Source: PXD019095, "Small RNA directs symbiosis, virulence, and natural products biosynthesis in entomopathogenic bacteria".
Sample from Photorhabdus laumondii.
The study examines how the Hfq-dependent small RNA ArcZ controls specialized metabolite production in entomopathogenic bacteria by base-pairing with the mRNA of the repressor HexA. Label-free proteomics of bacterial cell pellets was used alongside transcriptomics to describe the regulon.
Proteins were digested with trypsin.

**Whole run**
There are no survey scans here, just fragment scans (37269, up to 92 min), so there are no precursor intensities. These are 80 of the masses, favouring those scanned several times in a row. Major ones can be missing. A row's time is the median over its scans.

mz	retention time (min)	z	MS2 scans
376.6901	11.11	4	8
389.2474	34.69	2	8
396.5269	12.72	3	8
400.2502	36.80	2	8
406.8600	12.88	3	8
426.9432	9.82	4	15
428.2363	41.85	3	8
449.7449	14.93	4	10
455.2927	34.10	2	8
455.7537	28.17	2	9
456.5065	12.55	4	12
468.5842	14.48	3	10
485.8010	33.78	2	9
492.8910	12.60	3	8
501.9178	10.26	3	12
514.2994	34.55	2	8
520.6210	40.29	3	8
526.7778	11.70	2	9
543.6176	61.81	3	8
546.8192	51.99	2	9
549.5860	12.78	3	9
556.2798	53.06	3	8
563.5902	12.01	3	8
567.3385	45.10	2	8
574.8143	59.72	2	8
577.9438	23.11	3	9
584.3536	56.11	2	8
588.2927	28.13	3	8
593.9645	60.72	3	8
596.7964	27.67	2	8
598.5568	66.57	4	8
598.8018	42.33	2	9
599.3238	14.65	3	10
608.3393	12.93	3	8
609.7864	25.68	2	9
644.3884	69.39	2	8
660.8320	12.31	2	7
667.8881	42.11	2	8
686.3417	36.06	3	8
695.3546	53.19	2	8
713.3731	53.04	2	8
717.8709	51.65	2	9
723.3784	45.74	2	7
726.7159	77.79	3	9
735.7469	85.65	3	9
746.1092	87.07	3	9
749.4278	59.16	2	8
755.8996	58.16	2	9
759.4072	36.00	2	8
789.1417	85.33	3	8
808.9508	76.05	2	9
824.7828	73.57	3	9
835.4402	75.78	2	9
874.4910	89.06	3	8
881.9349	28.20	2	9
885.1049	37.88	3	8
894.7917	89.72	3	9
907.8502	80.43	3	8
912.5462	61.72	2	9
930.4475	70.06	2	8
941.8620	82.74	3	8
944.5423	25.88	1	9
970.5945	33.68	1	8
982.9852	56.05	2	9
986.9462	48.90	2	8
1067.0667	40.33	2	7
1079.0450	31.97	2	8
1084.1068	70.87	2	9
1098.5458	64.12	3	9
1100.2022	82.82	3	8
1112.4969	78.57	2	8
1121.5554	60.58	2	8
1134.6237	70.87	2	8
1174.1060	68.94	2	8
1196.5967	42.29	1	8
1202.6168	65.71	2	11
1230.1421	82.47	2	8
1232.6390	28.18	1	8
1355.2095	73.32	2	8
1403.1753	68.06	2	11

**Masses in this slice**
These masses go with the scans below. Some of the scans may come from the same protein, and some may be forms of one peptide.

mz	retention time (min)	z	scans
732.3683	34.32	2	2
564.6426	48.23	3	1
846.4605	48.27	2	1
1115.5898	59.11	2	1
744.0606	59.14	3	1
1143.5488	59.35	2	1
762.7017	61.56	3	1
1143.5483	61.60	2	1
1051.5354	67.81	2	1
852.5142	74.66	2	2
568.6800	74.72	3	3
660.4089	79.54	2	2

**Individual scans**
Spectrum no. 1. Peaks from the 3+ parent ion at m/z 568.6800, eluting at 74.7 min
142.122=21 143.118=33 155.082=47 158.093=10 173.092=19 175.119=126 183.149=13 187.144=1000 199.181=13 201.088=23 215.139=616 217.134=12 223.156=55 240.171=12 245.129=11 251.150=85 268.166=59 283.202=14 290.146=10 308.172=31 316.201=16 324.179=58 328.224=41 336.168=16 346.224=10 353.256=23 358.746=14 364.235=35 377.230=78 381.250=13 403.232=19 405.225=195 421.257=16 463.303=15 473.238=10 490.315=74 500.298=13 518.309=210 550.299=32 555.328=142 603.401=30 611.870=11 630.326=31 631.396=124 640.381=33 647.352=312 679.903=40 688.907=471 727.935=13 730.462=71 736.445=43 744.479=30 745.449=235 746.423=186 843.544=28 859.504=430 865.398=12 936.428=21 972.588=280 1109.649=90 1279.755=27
Fragment matches: {"155.082": "internal-PG", "158.093": "y1-NH3", "175.119": "y1", "187.144": "a2", "215.139": "b2", "217.134": "internal-PF-CO", "223.156": "internal-LH-CO", "245.129": "internal-PF", "251.150": "internal-LH", "268.166": "internal-LPG", "290.146": "y2", "308.172": "internal-GLH", "324.179": "y5²⁺", "328.224": "b3", "364.235": "internal-LHI", "381.250": "internal-LLPG", "403.232": "y3", "405.225": "internal-PGLH", "421.257": "internal-GLHI", "463.303": "internal-HIIV", "473.238": "internal-PFID", "518.309": "internal-PGLHI", "550.299": "y4", "555.328": "y9²⁺", "611.870": "y10²⁺", "630.326": "y5-NH3", "631.396": "internal-PGLHII", "640.381": "y11²⁺", "647.352": "y5", "679.903": "y12-H2O²⁺", "688.907": "y12²⁺", "736.445": "y13-H2O²⁺", "745.449": "y13²⁺", "746.423": "y6", "859.504": "y7", "972.588": "y8", "1109.649": "y9", "1279.755": "y11"}
Best candidate: TLLPGLHIIVPFIDR
Chance of being right: 0.99
Source protein: Protein QmcA (GPY51_11310, A0A6L9JKT9)

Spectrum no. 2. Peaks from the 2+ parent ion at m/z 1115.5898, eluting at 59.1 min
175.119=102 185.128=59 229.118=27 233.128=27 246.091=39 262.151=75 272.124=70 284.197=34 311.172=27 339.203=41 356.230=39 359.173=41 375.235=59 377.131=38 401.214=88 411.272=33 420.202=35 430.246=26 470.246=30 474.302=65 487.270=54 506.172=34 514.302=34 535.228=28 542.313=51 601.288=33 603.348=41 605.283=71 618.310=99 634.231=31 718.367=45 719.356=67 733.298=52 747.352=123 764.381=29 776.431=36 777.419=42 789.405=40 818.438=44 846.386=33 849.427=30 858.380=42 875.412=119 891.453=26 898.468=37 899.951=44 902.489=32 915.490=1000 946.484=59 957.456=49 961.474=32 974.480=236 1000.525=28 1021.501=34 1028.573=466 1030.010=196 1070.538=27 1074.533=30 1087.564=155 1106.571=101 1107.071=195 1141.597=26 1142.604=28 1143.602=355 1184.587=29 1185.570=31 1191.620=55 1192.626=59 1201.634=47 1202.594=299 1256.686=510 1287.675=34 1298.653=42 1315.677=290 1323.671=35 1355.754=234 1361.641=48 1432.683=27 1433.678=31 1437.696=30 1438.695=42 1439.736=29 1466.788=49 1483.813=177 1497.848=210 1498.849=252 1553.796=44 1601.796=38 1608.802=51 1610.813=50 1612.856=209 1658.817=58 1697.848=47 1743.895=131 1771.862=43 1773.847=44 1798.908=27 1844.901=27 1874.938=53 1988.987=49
Fragment matches: {"175.119": "y1", "229.118": "internal-LD", "246.091": "internal-NM", "262.151": "y2", "339.203": "b3-NH3", "356.230": "b3", "359.173": "internal-INM", "375.235": "y3", "377.131": "internal-NMM", "470.246": "b4-NH3", "474.302": "y4", "487.270": "b4", "506.172": "internal-NMME", "601.288": "b5-NH3", "603.348": "y5", "618.310": "b5", "719.356": "a6", "747.352": "b6", "818.438": "y7", "858.380": "b7-NH3", "875.412": "b7", "898.468": "y8-NH3", "915.490": "y8", "946.484": "a8", "957.456": "b8-NH3", "974.480": "b8", "1028.573": "y9", "1070.538": "b9-NH3", "1087.564": "b9", "1106.571": "p-H2O²⁺", "1107.071": "p-NH3²⁺", "1143.602": "y10", "1184.587": "b10-H2O", "1185.570": "b10-NH3", "1202.594": "b10", "1256.686": "y11", "1287.675": "a11", "1298.653": "b11-NH3", "1315.677": "b11", "1355.754": "y12", "1466.788": "y13-NH3", "1483.813": "y13", "1612.856": "y14", "1743.895": "y15", "1874.938": "y16", "1988.987": "y17"}
Best candidate: KINMMEQVLDIPSQEVISR
Chance of being right: 0.90
Source protein: Protein QmcA (GPY51_11310, A0A6L9JKT9)
Likely co-fragmented peptide: GDVLADGPSTDLGELALGQNMR (2+), giving b3 272.124, y3 420.202, y5 605.283, y6 718.367, y7 789.405, y8 902.489, y11 1201.634, y15 1601.796, y16 1658.817, y17 1773.847, y18 1844.901

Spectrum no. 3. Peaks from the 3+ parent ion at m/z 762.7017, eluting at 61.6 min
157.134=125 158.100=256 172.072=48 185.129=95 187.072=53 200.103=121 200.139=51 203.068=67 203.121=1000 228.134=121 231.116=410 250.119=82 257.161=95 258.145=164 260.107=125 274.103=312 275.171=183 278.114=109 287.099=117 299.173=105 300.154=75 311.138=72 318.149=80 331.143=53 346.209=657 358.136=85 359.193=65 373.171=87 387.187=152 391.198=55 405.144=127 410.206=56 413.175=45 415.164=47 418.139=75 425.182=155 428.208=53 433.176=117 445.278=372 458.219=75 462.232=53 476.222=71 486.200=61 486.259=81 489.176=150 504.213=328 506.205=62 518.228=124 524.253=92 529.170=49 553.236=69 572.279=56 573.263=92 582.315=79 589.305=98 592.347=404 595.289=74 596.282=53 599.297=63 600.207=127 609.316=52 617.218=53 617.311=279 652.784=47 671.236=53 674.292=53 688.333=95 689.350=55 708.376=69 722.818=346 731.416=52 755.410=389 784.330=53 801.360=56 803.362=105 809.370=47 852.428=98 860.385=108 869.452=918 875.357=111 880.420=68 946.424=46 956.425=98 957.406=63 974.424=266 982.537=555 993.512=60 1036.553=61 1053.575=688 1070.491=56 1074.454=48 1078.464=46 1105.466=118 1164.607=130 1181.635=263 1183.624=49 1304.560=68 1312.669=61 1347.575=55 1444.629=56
Fragment matches: {"157.134": "internal-AI-CO", "172.072": "internal-GN", "185.129": "internal-AI", "187.072": "internal-DA", "200.103": "internal-QA", "200.139": "internal-IN-CO", "203.068": "internal-SD", "203.121": "a2", "228.134": "internal-IN", "231.116": "b2", "250.119": "internal-NY-CO", "257.161": "y2-H2O", "258.145": "y2-NH3", "260.107": "internal-MQ", "274.103": "internal-SDA", "275.171": "y2", "278.114": "internal-NY", "287.099": "internal-DGN", "299.173": "internal-AIN", "300.154": "internal-DAI", "311.138": "internal-YF", "318.149": "b3", "331.143": "internal-MQA", "346.209": "y3", "358.136": "internal-ADGN", "373.171": "internal-VSDA", "387.187": "internal-SDAI", "391.198": "internal-INY", "410.206": "internal-YFV", "415.164": "b4-H2O", "418.139": "internal-DGNM", "425.182": "internal-NYF", "433.176": "b4", "445.278": "y4", "462.232": "internal-AINY", "476.222": "a5", "486.200": "b5-H2O", "504.213": "b5", "524.253": "internal-NYFV", "592.347": "y5", "688.333": "b7", "755.410": "y6", "803.362": "b8", "852.428": "y7-NH3", "860.385": "b9", "869.452": "y7", "946.424": "a10", "957.406": "b10-NH3", "974.424": "b10", "982.537": "y8", "1036.553": "y9-NH3", "1053.575": "y9", "1105.466": "b11", "1164.607": "y10-NH3", "1181.635": "y10", "1304.560": "b13", "1312.669": "y11"}
Best candidate: MVSDAIADGNMQAINYFVAQK
Chance of being right: 0.99
Source protein: Protein QmcA (GPY51_11310, A0A6L9JKT9)

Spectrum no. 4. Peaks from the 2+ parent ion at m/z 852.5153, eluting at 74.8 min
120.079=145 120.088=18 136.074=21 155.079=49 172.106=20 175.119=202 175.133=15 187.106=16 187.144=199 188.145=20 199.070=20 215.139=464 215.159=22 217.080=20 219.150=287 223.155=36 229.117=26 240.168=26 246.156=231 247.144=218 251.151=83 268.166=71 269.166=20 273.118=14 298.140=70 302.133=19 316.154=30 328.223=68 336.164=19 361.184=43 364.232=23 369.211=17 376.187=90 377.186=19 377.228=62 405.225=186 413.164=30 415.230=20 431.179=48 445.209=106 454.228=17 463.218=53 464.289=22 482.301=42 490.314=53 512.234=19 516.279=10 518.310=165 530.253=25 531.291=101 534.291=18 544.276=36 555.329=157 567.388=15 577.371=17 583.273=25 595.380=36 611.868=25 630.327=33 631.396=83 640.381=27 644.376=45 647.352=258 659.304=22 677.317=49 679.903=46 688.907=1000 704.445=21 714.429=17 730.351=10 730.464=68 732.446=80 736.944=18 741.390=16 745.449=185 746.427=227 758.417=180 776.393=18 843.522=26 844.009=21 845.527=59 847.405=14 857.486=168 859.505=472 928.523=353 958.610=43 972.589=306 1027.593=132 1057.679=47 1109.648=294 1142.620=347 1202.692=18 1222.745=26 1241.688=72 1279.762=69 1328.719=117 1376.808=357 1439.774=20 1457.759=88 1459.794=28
The same neutral mass as scan 1, in a different charge state and at about the same time. Recurring here: that scan's y8, y9, y9²⁺, y10²⁺, y11, y11²⁺, y12²⁺ and y13²⁺.
Fragment matches: {"120.079": "immonium F", "155.079": "internal-PG", "175.119": "y1", "187.144": "a2", "188.145": "a2 iso1", "215.139": "b2", "223.155": "internal-LH-CO", "229.117": "internal-ID", "251.151": "internal-LH", "268.166": "internal-LPG", "269.166": "internal-LPG iso1", "273.118": "y2-NH3", "328.223": "b3", "364.232": "internal-LHI", "405.225": "internal-PGLH", "464.289": "b5-H2O", "482.301": "b5", "518.310": "internal-PGLHI", "555.329": "y9²⁺", "567.388": "a6", "577.371": "b6-H2O", "595.380": "b6", "611.868": "y10²⁺", "630.327": "y5-NH3", "631.396": "internal-PGLHII", "640.381": "y11²⁺", "647.352": "y5", "679.903": "y12-H2O²⁺", "688.907": "y12²⁺", "704.445": "a7", "714.429": "b7-H2O", "732.446": "b7", "745.449": "y13²⁺", "746.427": "y6", "844.009": "p-NH3²⁺", "845.527": "b8", "859.505": "y7", "958.610": "b9", "972.589": "y8", "1057.679": "b10", "1109.648": "y9", "1279.762": "y11", "1376.808": "y12"}
Best candidate: TLLPGLHIIVPFIDR
Chance of being right: 0.99
Source protein: Protein QmcA (GPY51_11310, A0A6L9JKT9)
Likely co-fragmented peptide: FVESVDVAVNLGIDAR (2+), giving y2 246.156, b2 247.144, y3 361.184, b3 376.187, b4 463.218, y5 531.291, y6 644.376, b6 677.317, y7 758.417, b7 776.393, y8 857.486, y9 928.523, y10 1027.593, y11 1142.620, y12 1241.688, y13 1328.719, y14 1457.759

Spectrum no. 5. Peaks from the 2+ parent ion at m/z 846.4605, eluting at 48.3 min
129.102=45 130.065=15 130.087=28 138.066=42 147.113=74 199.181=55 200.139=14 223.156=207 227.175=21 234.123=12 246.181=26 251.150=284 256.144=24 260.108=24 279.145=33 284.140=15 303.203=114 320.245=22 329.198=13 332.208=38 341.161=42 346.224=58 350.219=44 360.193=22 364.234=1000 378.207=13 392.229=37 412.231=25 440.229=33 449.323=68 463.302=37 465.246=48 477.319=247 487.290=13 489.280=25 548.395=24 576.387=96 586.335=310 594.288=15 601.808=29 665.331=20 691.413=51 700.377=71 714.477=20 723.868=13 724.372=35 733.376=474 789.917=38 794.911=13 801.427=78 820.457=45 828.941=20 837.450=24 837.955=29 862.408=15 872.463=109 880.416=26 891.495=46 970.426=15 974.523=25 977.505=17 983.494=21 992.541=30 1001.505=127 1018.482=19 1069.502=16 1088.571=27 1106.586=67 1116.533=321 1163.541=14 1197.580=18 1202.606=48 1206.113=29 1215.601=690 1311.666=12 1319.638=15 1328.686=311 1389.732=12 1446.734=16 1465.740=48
Fragment matches: {"129.102": "y1-H2O", "130.087": "y1-NH3", "147.113": "y1", "199.181": "a2", "223.156": "internal-LH-CO", "227.175": "b2", "246.181": "y2", "251.150": "internal-LH", "256.144": "internal-PW-CO", "284.140": "internal-PW", "303.203": "y3", "341.161": "internal-PWG", "346.224": "b3-H2O", "350.219": "internal-HIV", "364.234": "b3", "440.229": "internal-PWGV", "449.323": "a4", "463.302": "internal-LHIV", "465.246": "internal-HIVD", "477.319": "b4", "489.280": "y4", "548.395": "a5", "576.387": "b5", "586.335": "y5", "691.413": "b6", "700.377": "y6", "723.868": "b13²⁺", "724.372": "y13-H2O²⁺", "733.376": "y13²⁺", "789.917": "y14²⁺", "801.427": "y7", "820.457": "b7", "837.450": "p-H2O²⁺", "837.955": "p-H2O²⁺ iso1", "872.463": "y8", "891.495": "b8", "974.523": "b9-H2O", "983.494": "y9-H2O", "992.541": "b9", "1001.505": "y9", "1088.571": "b10-H2O", "1106.586": "b10", "1116.533": "y10", "1197.580": "y11-H2O", "1215.601": "y11", "1311.666": "y12-NH3", "1328.686": "y12", "1446.734": "b13", "1465.740": "y13"}
Best candidate: LLHIVDEATNPWGVK
Chance of being right: 0.99
Source protein: Protein QmcA (GPY51_11310, A0A6L9JKT9)

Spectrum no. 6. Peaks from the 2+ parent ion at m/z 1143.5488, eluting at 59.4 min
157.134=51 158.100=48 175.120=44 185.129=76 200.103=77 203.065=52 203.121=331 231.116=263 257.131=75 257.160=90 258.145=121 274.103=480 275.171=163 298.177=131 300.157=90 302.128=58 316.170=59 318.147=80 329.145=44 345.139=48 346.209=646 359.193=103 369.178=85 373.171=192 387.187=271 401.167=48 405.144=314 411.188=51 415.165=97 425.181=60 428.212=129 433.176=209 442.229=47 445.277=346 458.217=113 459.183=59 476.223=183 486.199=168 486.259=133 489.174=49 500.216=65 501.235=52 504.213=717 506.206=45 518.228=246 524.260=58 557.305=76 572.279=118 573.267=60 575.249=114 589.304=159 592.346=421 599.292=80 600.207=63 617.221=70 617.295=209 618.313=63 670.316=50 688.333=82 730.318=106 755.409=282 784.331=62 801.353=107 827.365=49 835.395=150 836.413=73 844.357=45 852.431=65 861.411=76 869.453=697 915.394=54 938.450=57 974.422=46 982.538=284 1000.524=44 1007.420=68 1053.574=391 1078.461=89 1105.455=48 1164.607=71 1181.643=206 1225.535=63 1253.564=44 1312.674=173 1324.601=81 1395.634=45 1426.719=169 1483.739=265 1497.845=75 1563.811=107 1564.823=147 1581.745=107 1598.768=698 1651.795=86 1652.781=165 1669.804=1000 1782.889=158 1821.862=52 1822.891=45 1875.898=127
Same neutral mass as scan 3, in a different charge state, but 2 min earlier. The peaks in common include scan 3's y4, y5, y6, y7, y8, y9, y10 and y11.
Fragment matches: {"157.134": "internal-AI-CO", "185.129": "internal-AI", "200.103": "internal-QA", "203.065": "internal-SD", "203.121": "a2", "231.116": "b2", "257.160": "y2-H2O", "258.145": "y2-NH3", "274.103": "internal-SDA", "275.171": "y2", "300.157": "internal-DAI", "318.147": "b3", "346.209": "y3", "373.171": "internal-VSDA", "387.187": "internal-SDAI", "415.165": "b4-H2O", "425.181": "internal-NYF", "433.176": "b4", "445.277": "y4", "476.223": "a5", "486.199": "b5-H2O", "504.213": "b5", "589.304": "a6", "592.346": "y5", "599.292": "b6-H2O", "617.295": "b6", "688.333": "b7", "755.409": "y6", "852.431": "y7-NH3", "869.453": "y7", "974.422": "b10", "982.538": "y8", "1053.574": "y9", "1164.607": "y10-NH3", "1181.643": "y10", "1312.674": "y11", "1426.719": "y12", "1483.739": "y13", "1581.745": "y14-NH3", "1598.768": "y14", "1651.795": "y15-H2O", "1652.781": "y15-NH3", "1669.804": "y15", "1782.889": "y16"}
Best candidate: MVSDAIADGNMQAINYFVAQK
Chance of being right: 0.99
Source protein: Protein QmcA (GPY51_11310, A0A6L9JKT9)

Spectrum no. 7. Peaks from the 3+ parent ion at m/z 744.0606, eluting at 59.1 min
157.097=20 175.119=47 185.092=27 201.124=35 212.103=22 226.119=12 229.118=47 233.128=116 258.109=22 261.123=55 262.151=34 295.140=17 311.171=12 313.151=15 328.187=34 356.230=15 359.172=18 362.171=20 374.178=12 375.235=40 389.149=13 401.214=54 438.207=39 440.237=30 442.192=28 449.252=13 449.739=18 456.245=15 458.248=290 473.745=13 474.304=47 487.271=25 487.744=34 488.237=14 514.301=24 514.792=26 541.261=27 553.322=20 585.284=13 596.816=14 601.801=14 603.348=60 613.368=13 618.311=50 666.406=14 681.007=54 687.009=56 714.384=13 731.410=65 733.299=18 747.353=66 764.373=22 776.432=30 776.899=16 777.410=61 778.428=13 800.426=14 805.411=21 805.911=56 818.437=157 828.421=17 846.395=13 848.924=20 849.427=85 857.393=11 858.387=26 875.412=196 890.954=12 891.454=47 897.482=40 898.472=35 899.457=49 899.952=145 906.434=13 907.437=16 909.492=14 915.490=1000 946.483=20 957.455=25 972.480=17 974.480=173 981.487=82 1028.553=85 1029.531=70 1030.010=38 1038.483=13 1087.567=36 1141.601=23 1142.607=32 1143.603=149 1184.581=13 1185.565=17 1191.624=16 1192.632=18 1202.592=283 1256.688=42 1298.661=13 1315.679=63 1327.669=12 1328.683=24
The same neutral mass as scan 2, at another charge and at about the same time. Recurring here: scan 2's y2, y3, y4, y5, y7, y8, y10 and y11.
Fragment matches: {"157.097": "internal-PS-CO", "175.119": "y1", "185.092": "internal-PS", "201.124": "internal-IS", "229.118": "internal-LD", "258.109": "internal-EQ", "262.151": "y2", "295.140": "internal-PSQ-H2O", "313.151": "internal-PSQ", "328.187": "internal-VLD", "356.230": "b3", "374.178": "b6²⁺", "375.235": "y3", "389.149": "internal-MEQ", "438.207": "b7²⁺", "442.192": "internal-PSQE", "449.739": "y8-NH3²⁺", "456.245": "internal-QVLD", "458.248": "y8²⁺", "474.304": "y4", "487.271": "b4", "487.744": "b8²⁺", "514.792": "y9²⁺", "541.261": "internal-PSQEV", "601.801": "b10²⁺", "603.348": "y5", "618.311": "b5", "714.384": "y6-NH3", "731.410": "y6", "747.353": "b6", "800.426": "y7-H2O", "805.411": "b14-H2O²⁺", "818.437": "y7", "857.393": "b7-H2O", "858.387": "b7-NH3", "875.412": "b7", "897.482": "y8-H2O", "898.472": "y8-NH3", "915.490": "y8", "946.483": "a8", "957.455": "b8-NH3", "974.480": "b8", "1087.567": "b9", "1143.603": "y10", "1184.581": "b10-H2O", "1185.565": "b10-NH3", "1202.592": "b10", "1256.688": "y11", "1298.661": "b11-NH3", "1315.679": "b11"}
Best candidate: KINMMEQVLDIPSQEVISR
Chance of being right: 0.99
Source protein: Protein QmcA (GPY51_11310, A0A6L9JKT9)
Likely co-fragmented peptide: FPNVYGIDMPNANELIAHGR (3+), giving b3 359.172, y4 440.237, y5 553.322, y6 666.406, b8 906.434, y8 909.492, y11 1191.624

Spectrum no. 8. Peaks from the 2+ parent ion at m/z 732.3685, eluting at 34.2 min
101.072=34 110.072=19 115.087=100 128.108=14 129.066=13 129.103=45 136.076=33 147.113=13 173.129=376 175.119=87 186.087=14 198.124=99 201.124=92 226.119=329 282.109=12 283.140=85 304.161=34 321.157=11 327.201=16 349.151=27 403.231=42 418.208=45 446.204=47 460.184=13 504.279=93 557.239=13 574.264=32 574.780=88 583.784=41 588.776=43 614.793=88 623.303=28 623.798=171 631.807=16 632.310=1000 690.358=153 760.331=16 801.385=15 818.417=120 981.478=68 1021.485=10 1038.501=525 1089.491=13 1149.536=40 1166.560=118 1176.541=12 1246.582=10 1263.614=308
Fragment matches: {"101.072": "immonium Q", "136.076": "immonium Y", "173.129": "a2", "175.119": "y1", "186.087": "internal-QG", "198.124": "internal-PQ-CO", "201.124": "b2", "226.119": "internal-PQ", "283.140": "internal-PQG", "304.161": "y2", "349.151": "internal-QGY", "403.231": "y3", "446.204": "internal-PQGY", "504.279": "y4", "574.264": "internal-PQGYQ", "574.780": "y9-H2O²⁺", "583.784": "y9²⁺", "623.303": "y10-H2O²⁺", "623.798": "y10-NH3²⁺", "632.310": "y10²⁺", "690.358": "y5", "801.385": "y6-NH3", "818.417": "y6", "981.478": "y7", "1021.485": "y8-NH3", "1038.501": "y8", "1149.536": "y9-NH3", "1166.560": "y9", "1246.582": "y10-NH3", "1263.614": "y10"}
Best candidate: TVPQGYQWTVER
Chance of being right: 0.99
Source protein: Protein QmcA (GPY51_11310, A0A6L9JKT9)

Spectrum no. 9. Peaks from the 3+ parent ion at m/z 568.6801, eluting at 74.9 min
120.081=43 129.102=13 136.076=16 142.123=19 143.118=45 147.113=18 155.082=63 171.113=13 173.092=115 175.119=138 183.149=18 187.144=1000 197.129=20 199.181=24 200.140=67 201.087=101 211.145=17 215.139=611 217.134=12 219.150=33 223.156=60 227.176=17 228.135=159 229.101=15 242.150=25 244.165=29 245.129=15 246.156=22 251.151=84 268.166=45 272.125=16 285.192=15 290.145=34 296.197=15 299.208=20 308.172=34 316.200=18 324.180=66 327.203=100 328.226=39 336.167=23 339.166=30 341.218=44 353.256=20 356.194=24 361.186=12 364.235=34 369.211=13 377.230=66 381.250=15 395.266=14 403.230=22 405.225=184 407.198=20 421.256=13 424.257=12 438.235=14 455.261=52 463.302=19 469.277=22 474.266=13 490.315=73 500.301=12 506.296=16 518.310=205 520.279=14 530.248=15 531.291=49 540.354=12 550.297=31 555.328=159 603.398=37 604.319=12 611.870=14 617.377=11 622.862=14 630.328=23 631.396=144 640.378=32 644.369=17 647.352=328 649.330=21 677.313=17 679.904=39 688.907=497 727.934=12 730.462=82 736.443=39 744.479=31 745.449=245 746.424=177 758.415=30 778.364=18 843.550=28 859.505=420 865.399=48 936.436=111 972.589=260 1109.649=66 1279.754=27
Same precursor as scan 1 and at about the same time. The peaks in common include that scan's y8, y9, y9²⁺, y10²⁺, y11, y11²⁺, y12²⁺ and y13²⁺.
Fragment matches: {"120.081": "immonium F", "143.118": "internal-GL-CO", "155.082": "internal-PG", "171.113": "internal-GL", "175.119": "y1", "183.149": "internal-LP-CO", "187.144": "a2", "197.129": "b2-H2O", "199.181": "internal-LL-CO", "211.145": "internal-LP", "215.139": "b2", "217.134": "internal-PF-CO", "223.156": "internal-LH-CO", "227.176": "internal-LL", "245.129": "internal-PF", "251.151": "internal-LH", "268.166": "internal-LPG", "290.145": "y2", "308.172": "internal-GLH", "324.180": "y5²⁺", "328.226": "b3", "364.235": "internal-LHI", "381.250": "internal-LLPG", "403.230": "y3", "405.225": "internal-PGLH", "421.256": "internal-GLHI", "463.302": "internal-HIIV", "518.310": "internal-PGLHI", "550.297": "y4", "555.328": "y9²⁺", "611.870": "y10²⁺", "630.328": "y5-NH3", "631.396": "internal-PGLHII", "640.378": "y11²⁺", "647.352": "y5", "679.904": "y12-H2O²⁺", "688.907": "y12²⁺", "736.443": "y13-H2O²⁺", "745.449": "y13²⁺", "746.424": "y6", "859.505": "y7", "972.589": "y8", "1109.649": "y9", "1279.754": "y11"}
Best candidate: TLLPGLHIIVPFIDR
Chance of being right: 0.99
Source protein: Protein QmcA (GPY51_11310, A0A6L9JKT9)

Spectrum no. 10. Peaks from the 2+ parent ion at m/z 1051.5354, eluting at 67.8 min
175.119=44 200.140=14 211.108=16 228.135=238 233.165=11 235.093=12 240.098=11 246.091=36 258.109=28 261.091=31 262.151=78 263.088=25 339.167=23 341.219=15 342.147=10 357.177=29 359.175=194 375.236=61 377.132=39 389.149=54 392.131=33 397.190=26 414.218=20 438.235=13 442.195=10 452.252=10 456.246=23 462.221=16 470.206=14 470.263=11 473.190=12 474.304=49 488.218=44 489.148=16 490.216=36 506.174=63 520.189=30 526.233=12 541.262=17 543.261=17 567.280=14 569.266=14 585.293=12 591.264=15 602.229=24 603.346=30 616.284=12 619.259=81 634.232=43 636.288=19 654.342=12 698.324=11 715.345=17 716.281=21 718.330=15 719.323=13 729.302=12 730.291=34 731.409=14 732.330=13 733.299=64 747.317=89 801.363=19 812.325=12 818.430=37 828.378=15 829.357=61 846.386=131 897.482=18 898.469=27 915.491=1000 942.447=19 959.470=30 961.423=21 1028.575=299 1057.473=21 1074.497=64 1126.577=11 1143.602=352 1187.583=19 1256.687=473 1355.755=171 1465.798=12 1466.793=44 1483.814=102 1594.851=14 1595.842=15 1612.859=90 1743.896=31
Compared with scan 7, the neutral mass is about 128.10 Da lighter. Shared peaks include scan 7's y2, y3, y4, y5, y6, y8, y10 and y11. Shifted by that mass: scan 7's b4 to 359.175 (b3 here), b5 to 490.216 (b4 here), b6 to 619.259 (b5 here), b7 to 747.317 (b6 here), b8 to 846.386 (b7 here).
Fragment matches: {"175.119": "y1", "200.140": "a2", "211.108": "b2-NH3", "228.135": "b2", "235.093": "internal-MM-CO", "240.098": "internal-EQ-H2O", "246.091": "internal-NM", "258.109": "internal-EQ", "261.091": "internal-ME", "262.151": "y2", "263.088": "internal-MM", "339.167": "internal-EQV-H2O", "341.219": "internal-QVL", "342.147": "b3-NH3", "357.177": "internal-EQV", "359.175": "b3", "375.236": "y3", "377.132": "internal-NMM", "389.149": "internal-MEQ", "392.131": "internal-MME", "442.195": "internal-PSQE", "456.246": "internal-QVLD", "462.221": "a4", "470.263": "internal-EQVL", "473.190": "b4-NH3", "474.304": "y4", "488.218": "internal-MEQV", "490.216": "b4", "506.174": "internal-NMME", "520.189": "internal-MMEQ", "541.262": "internal-PSQEV", "591.264": "a5", "602.229": "b5-NH3", "603.346": "y5", "619.259": "b5", "654.342": "internal-PSQEVI", "719.323": "a6", "729.302": "b6-H2O", "730.291": "b6-NH3", "731.409": "y6", "747.317": "b6", "828.378": "b7-H2O", "829.357": "b7-NH3", "846.386": "b7", "897.482": "y8-H2O", "898.469": "y8-NH3", "915.491": "y8", "942.447": "b8-NH3", "959.470": "b8", "1028.575": "y9", "1057.473": "b9-NH3", "1074.497": "b9", "1126.577": "y10-NH3", "1143.602": "y10", "1187.583": "b10", "1256.687": "y11", "1355.755": "y12", "1465.798": "y13-H2O", "1466.793": "y13-NH3", "1483.814": "y13", "1594.851": "y14-H2O", "1595.842": "y14-NH3", "1612.859": "y14", "1743.896": "y15"}
Best candidate: INMMEQVLDIPSQEVISR
Chance of being right: 0.99
Source protein: Protein QmcA (GPY51_11310, A0A6L9JKT9)

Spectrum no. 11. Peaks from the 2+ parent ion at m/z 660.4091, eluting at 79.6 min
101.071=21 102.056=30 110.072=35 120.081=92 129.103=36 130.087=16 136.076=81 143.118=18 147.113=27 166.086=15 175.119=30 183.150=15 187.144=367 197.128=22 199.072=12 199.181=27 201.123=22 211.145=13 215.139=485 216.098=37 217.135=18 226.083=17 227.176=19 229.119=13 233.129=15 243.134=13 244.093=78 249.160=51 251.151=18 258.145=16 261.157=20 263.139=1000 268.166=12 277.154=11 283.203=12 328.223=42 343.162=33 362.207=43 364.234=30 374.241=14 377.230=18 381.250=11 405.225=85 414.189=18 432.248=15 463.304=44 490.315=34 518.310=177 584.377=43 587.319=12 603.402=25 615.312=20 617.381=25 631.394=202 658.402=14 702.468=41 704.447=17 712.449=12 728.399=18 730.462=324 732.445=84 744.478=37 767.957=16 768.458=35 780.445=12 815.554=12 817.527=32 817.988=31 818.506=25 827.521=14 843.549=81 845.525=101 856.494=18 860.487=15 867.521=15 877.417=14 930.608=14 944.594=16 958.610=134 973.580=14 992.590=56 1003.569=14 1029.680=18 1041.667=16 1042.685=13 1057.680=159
Relative to scan 4, the neutral mass is about 384.21 Da lighter. The peaks in common include that scan's b2, b3, b7, b8, b9 and b10. Moved by the same mass: scan 4's y5 to 263.139 (y2 here), y6 to 362.207 (y3 here), y12 to 992.590 (y9 here).
Fragment matches: {"110.072": "immonium H", "120.081": "immonium F", "166.086": "y1", "183.150": "internal-LP-CO", "187.144": "a2", "197.128": "b2-H2O", "199.181": "internal-LL-CO", "211.145": "internal-LP", "215.139": "b2", "227.176": "internal-LL", "251.151": "internal-LH", "263.139": "y2", "268.166": "internal-LPG", "328.223": "b3", "362.207": "y3", "364.234": "internal-LHI", "381.250": "internal-LLPG", "405.225": "internal-PGLH", "463.304": "internal-HIIV", "518.310": "internal-PGLHI", "631.394": "internal-PGLHII", "704.447": "a7", "732.445": "b7", "817.527": "a8", "827.521": "b8-H2O", "845.525": "b8", "930.608": "a9", "958.610": "b9", "992.590": "y9", "1029.680": "a10", "1057.680": "b10"}
Best candidate: TLLPGLHIIVPF
Chance of being right: 0.99
Source protein: Protein QmcA (GPY51_11310, A0A6L9JKT9)

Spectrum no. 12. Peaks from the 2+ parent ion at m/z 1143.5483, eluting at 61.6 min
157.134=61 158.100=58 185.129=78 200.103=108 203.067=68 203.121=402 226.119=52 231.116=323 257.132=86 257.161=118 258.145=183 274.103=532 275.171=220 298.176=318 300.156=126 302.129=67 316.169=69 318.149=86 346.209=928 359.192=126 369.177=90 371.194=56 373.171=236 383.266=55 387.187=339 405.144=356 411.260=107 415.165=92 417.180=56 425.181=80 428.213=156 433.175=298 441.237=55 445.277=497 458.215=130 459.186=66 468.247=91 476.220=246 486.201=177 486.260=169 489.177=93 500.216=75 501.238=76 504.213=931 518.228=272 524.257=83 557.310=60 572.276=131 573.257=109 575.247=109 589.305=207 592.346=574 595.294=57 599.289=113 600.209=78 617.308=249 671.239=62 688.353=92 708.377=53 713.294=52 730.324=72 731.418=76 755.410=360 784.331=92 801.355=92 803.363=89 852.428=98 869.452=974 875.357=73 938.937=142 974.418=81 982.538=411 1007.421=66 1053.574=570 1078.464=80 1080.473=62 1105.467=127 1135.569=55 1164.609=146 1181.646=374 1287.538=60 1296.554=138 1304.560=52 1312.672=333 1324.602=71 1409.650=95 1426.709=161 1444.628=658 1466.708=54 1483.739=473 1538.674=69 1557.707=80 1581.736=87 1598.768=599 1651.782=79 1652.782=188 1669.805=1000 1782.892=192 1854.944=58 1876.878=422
Same precursor as scan 6, but 2 min later. Shared peaks include that scan's y8, y9, y11, y12, y13, y14, y15 and y16.
Fragment matches: {"157.134": "internal-AI-CO", "185.129": "internal-AI", "200.103": "internal-QA", "203.067": "internal-SD", "203.121": "a2", "231.116": "b2", "257.161": "y2-H2O", "258.145": "y2-NH3", "274.103": "internal-SDA", "275.171": "y2", "300.156": "internal-DAI", "318.149": "b3", "346.209": "y3", "371.194": "internal-DAIA", "373.171": "internal-VSDA", "387.187": "internal-SDAI", "415.165": "b4-H2O", "425.181": "internal-NYF", "433.175": "b4", "445.277": "y4", "476.220": "a5", "486.201": "b5-H2O", "504.213": "b5", "524.257": "internal-NYFV", "592.346": "y5", "599.289": "b6-H2O", "755.410": "y6", "803.363": "b8", "852.428": "y7-NH3", "869.452": "y7", "974.418": "b10", "982.538": "y8", "1053.574": "y9", "1105.467": "b11", "1164.609": "y10-NH3", "1287.538": "b13-NH3", "1304.560": "b13", "1312.672": "y11", "1426.709": "y12", "1466.708": "y13-NH3", "1483.739": "y13", "1581.736": "y14-NH3", "1598.768": "y14", "1651.782": "y15-H2O", "1652.782": "y15-NH3", "1669.805": "y15", "1782.892": "y16"}
Best candidate: MVSDAIADGNMQAINYFVAQK
Chance of being right: 0.99
Source protein: Protein QmcA (GPY51_11310, A0A6L9JKT9)

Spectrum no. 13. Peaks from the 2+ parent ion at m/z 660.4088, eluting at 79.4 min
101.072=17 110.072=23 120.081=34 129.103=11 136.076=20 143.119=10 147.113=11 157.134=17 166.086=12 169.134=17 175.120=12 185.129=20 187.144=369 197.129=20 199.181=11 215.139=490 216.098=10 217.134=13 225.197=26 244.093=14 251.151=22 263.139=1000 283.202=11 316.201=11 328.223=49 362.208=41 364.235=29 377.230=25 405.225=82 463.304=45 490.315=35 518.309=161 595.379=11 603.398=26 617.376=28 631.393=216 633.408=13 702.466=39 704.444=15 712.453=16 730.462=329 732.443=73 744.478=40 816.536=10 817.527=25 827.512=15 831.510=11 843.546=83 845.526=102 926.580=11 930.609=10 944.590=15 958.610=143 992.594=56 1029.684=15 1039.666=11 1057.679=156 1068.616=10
Same precursor as scan 11 and at about the same time. Shared peaks include scan 11's b7, b8, b9, b10, y1, y2, y3 and y9.
Fragment matches: {"110.072": "immonium H", "120.081": "immonium F", "166.086": "y1", "187.144": "a2", "197.129": "b2-H2O", "215.139": "b2", "251.151": "internal-LH", "263.139": "y2", "328.223": "b3", "362.208": "y3", "364.235": "internal-LHI", "405.225": "internal-PGLH", "463.304": "internal-HIIV", "518.309": "internal-PGLHI", "595.379": "b6", "631.393": "internal-PGLHII", "704.444": "a7", "732.443": "b7", "817.527": "a8", "827.512": "b8-H2O", "845.526": "b8", "930.609": "a9", "958.610": "b9", "992.594": "y9", "1029.684": "a10", "1039.666": "b10-H2O", "1057.679": "b10"}
Best candidate: TLLPGLHIIVPF
Chance of being right: 0.99
Source protein: Protein QmcA (GPY51_11310, A0A6L9JKT9)

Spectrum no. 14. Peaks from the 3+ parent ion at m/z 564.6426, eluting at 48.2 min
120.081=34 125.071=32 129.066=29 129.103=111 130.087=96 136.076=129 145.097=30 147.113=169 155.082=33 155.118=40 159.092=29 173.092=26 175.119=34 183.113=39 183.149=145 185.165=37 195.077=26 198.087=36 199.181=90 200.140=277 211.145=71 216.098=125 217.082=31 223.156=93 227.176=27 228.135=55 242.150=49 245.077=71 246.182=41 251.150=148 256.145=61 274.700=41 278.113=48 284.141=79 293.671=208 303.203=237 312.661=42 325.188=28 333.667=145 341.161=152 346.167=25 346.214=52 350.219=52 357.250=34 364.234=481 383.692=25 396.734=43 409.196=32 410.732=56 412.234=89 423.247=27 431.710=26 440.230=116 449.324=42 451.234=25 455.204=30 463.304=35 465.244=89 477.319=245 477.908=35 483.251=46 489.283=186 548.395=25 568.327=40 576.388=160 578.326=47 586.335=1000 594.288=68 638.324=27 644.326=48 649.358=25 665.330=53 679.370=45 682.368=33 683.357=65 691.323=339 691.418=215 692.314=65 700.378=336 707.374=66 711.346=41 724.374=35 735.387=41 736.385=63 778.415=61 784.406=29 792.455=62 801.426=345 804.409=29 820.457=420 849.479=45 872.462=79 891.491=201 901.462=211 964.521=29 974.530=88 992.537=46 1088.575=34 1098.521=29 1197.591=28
The same neutral mass as scan 5, in a different charge state and at about the same time. Recurring here: that scan's y1, y2, y3, y4, y5, y6, y7 and y8.
Fragment matches: {"129.103": "y1-H2O", "130.087": "y1-NH3", "145.097": "internal-AT-CO", "147.113": "y1", "155.082": "internal-AT-H2O", "159.092": "immonium W", "173.092": "internal-AT", "198.087": "internal-TN-H2O", "199.181": "a2", "216.098": "internal-TN", "217.082": "internal-DE-CO", "223.156": "internal-LH-CO", "227.176": "b2", "245.077": "internal-DE", "246.182": "y2", "251.150": "internal-LH", "256.145": "internal-PW-CO", "284.141": "internal-PW", "293.671": "y5²⁺", "303.203": "y3", "341.161": "internal-PWG", "346.214": "b6²⁺", "350.219": "internal-HIV", "364.234": "b3", "410.732": "b7²⁺", "440.230": "internal-PWGV", "449.324": "a4", "455.204": "internal-NPWG", "463.304": "internal-LHIV", "465.244": "internal-HIVD", "477.319": "b4", "489.283": "y4", "548.395": "a5", "576.388": "b5", "586.335": "y5", "683.357": "y6-NH3", "691.418": "b6", "700.378": "y6", "724.374": "y13-H2O²⁺", "784.406": "y7-NH3", "792.455": "a7", "801.426": "y7", "820.457": "b7", "872.462": "y8", "891.491": "b8", "974.530": "b9-H2O", "992.537": "b9", "1088.575": "b10-H2O", "1098.521": "y10-H2O", "1197.591": "y11-H2O"}
Best candidate: LLHIVDEATNPWGVK
Chance of being right: 0.99
Source protein: Protein QmcA (GPY51_11310, A0A6L9JKT9)

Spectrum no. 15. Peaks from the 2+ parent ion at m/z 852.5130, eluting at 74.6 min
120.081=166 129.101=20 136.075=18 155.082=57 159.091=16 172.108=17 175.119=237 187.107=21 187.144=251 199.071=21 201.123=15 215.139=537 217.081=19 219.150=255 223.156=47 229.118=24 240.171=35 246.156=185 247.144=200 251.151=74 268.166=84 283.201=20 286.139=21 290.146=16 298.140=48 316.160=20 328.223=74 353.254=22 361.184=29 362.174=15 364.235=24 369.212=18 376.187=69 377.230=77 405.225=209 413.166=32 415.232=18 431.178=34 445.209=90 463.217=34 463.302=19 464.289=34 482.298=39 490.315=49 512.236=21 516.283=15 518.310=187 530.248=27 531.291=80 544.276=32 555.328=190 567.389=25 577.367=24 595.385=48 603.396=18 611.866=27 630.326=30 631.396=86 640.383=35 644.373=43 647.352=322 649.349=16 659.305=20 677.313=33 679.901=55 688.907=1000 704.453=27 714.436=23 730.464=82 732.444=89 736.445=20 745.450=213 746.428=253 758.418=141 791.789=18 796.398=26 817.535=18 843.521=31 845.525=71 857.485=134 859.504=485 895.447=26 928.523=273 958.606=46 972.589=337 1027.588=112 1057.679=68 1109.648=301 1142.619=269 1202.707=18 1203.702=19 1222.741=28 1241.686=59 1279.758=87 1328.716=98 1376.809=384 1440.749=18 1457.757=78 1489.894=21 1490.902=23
The same precursor as scan 4 and at about the same time. Shared peaks include that scan's y9, y9²⁺, y10²⁺, y11, y11²⁺, y12, y12²⁺ and y13²⁺.
Fragment matches: {"120.081": "immonium F", "155.082": "internal-PG", "175.119": "y1", "187.144": "a2", "201.123": "internal-ID-CO", "215.139": "b2", "223.156": "internal-LH-CO", "229.118": "internal-ID", "251.151": "internal-LH", "268.166": "internal-LPG", "290.146": "y2", "328.223": "b3", "364.235": "internal-LHI", "405.225": "internal-PGLH", "463.302": "internal-HIIV", "464.289": "b5-H2O", "482.298": "b5", "518.310": "internal-PGLHI", "555.328": "y9²⁺", "567.389": "a6", "577.367": "b6-H2O", "595.385": "b6", "611.866": "y10²⁺", "630.326": "y5-NH3", "631.396": "internal-PGLHII", "640.383": "y11²⁺", "647.352": "y5", "679.901": "y12-H2O²⁺", "688.907": "y12²⁺", "704.453": "a7", "714.436": "b7-H2O", "732.444": "b7", "736.445": "y13-H2O²⁺", "745.450": "y13²⁺", "746.428": "y6", "817.535": "a8", "845.525": "b8", "859.504": "y7", "958.606": "b9", "972.589": "y8", "1057.679": "b10", "1109.648": "y9", "1222.741": "y10", "1279.758": "y11", "1376.809": "y12", "1489.894": "y13", "1490.902": "y13 iso1"}
Best candidate: TLLPGLHIIVPFIDR
Chance of being right: 0.99
Source protein: Protein QmcA (GPY51_11310, A0A6L9JKT9)
Likely co-fragmented peptide: FVESVDVAVNLGIDAR (2+), giving y2 246.156, b2 247.144, y3 361.184, b3 376.187, b4 463.217, y5 531.291, y6 644.373, b6 677.313, y7 758.418, y8 857.485, y9 928.523, y10 1027.588, y11 1142.619, y12 1241.686, y13 1328.716, y14 1457.757

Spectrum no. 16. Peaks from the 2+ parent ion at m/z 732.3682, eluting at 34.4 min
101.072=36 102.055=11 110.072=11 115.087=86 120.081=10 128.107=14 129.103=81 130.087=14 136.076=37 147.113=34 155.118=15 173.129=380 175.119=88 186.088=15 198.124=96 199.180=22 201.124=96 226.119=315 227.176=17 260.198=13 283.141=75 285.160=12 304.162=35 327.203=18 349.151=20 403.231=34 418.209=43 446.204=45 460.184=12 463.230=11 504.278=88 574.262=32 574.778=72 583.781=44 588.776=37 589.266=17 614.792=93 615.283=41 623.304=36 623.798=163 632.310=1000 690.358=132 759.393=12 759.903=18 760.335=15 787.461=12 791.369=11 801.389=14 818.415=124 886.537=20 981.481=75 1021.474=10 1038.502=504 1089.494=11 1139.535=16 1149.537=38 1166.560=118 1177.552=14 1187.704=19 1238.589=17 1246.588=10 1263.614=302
Same precursor as scan 8 and at about the same time. Recurring here: scan 8's y5, y6, y7, y8, y9, y9²⁺, y10 and y10²⁺.
Fragment matches: {"101.072": "immonium Q", "102.055": "immonium E", "136.076": "immonium Y", "173.129": "a2", "175.119": "y1", "186.088": "internal-QG", "198.124": "internal-PQ-CO", "201.124": "b2", "226.119": "internal-PQ", "283.141": "internal-PQG", "304.162": "y2", "349.151": "internal-QGY", "403.231": "y3", "446.204": "internal-PQGY", "504.278": "y4", "574.262": "internal-PQGYQ", "574.778": "y9-H2O²⁺", "583.781": "y9²⁺", "623.304": "y10-H2O²⁺", "623.798": "y10-NH3²⁺", "632.310": "y10²⁺", "690.358": "y5", "760.335": "internal-PQGYQW", "801.389": "y6-NH3", "818.415": "y6", "981.481": "y7", "1021.474": "y8-NH3", "1038.502": "y8", "1149.537": "y9-NH3", "1166.560": "y9", "1246.588": "y10-NH3", "1263.614": "y10"}
Best candidate: TVPQGYQWTVER
Chance of being right: 0.99
Source protein: Protein QmcA (GPY51_11310, A0A6L9JKT9)

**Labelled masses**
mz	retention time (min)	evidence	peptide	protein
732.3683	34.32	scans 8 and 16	TVPQGYQWTVER	Protein QmcA (A0A6L9JKT9)
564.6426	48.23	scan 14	LLHIVDEATNPWGVK	Protein QmcA (A0A6L9JKT9)
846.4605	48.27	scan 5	LLHIVDEATNPWGVK	Protein QmcA (A0A6L9JKT9)
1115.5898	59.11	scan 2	KINMMEQVLDIPSQEVISR	Protein QmcA (A0A6L9JKT9)
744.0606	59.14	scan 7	KINMMEQVLDIPSQEVISR	Protein QmcA (A0A6L9JKT9)
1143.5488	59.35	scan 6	MVSDAIADGNMQAINYFVAQK	Protein QmcA (A0A6L9JKT9)
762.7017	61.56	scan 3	MVSDAIADGNMQAINYFVAQK	Protein QmcA (A0A6L9JKT9)
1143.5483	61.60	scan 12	MVSDAIADGNMQAINYFVAQK	Protein QmcA (A0A6L9JKT9)
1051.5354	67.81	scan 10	INMMEQVLDIPSQEVISR	Protein QmcA (A0A6L9JKT9)
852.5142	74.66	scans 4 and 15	TLLPGLHIIVPFIDR	Protein QmcA (A0A6L9JKT9)
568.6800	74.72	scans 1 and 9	TLLPGLHIIVPFIDR	Protein QmcA (A0A6L9JKT9)
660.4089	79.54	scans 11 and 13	TLLPGLHIIVPF	Protein QmcA (A0A6L9JKT9)

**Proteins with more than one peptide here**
- Scans 1, 2, 3, 4, 5, 6, 7, 8, 9, 10, 11, 12, 13, 14, 15 and 16: 7 peptides of Protein QmcA (GPY51_11310, A0A6L9JKT9). These scans cover residues 26-37, 44-58, 62-80, 143-157 and 242-262 of its 306 residues.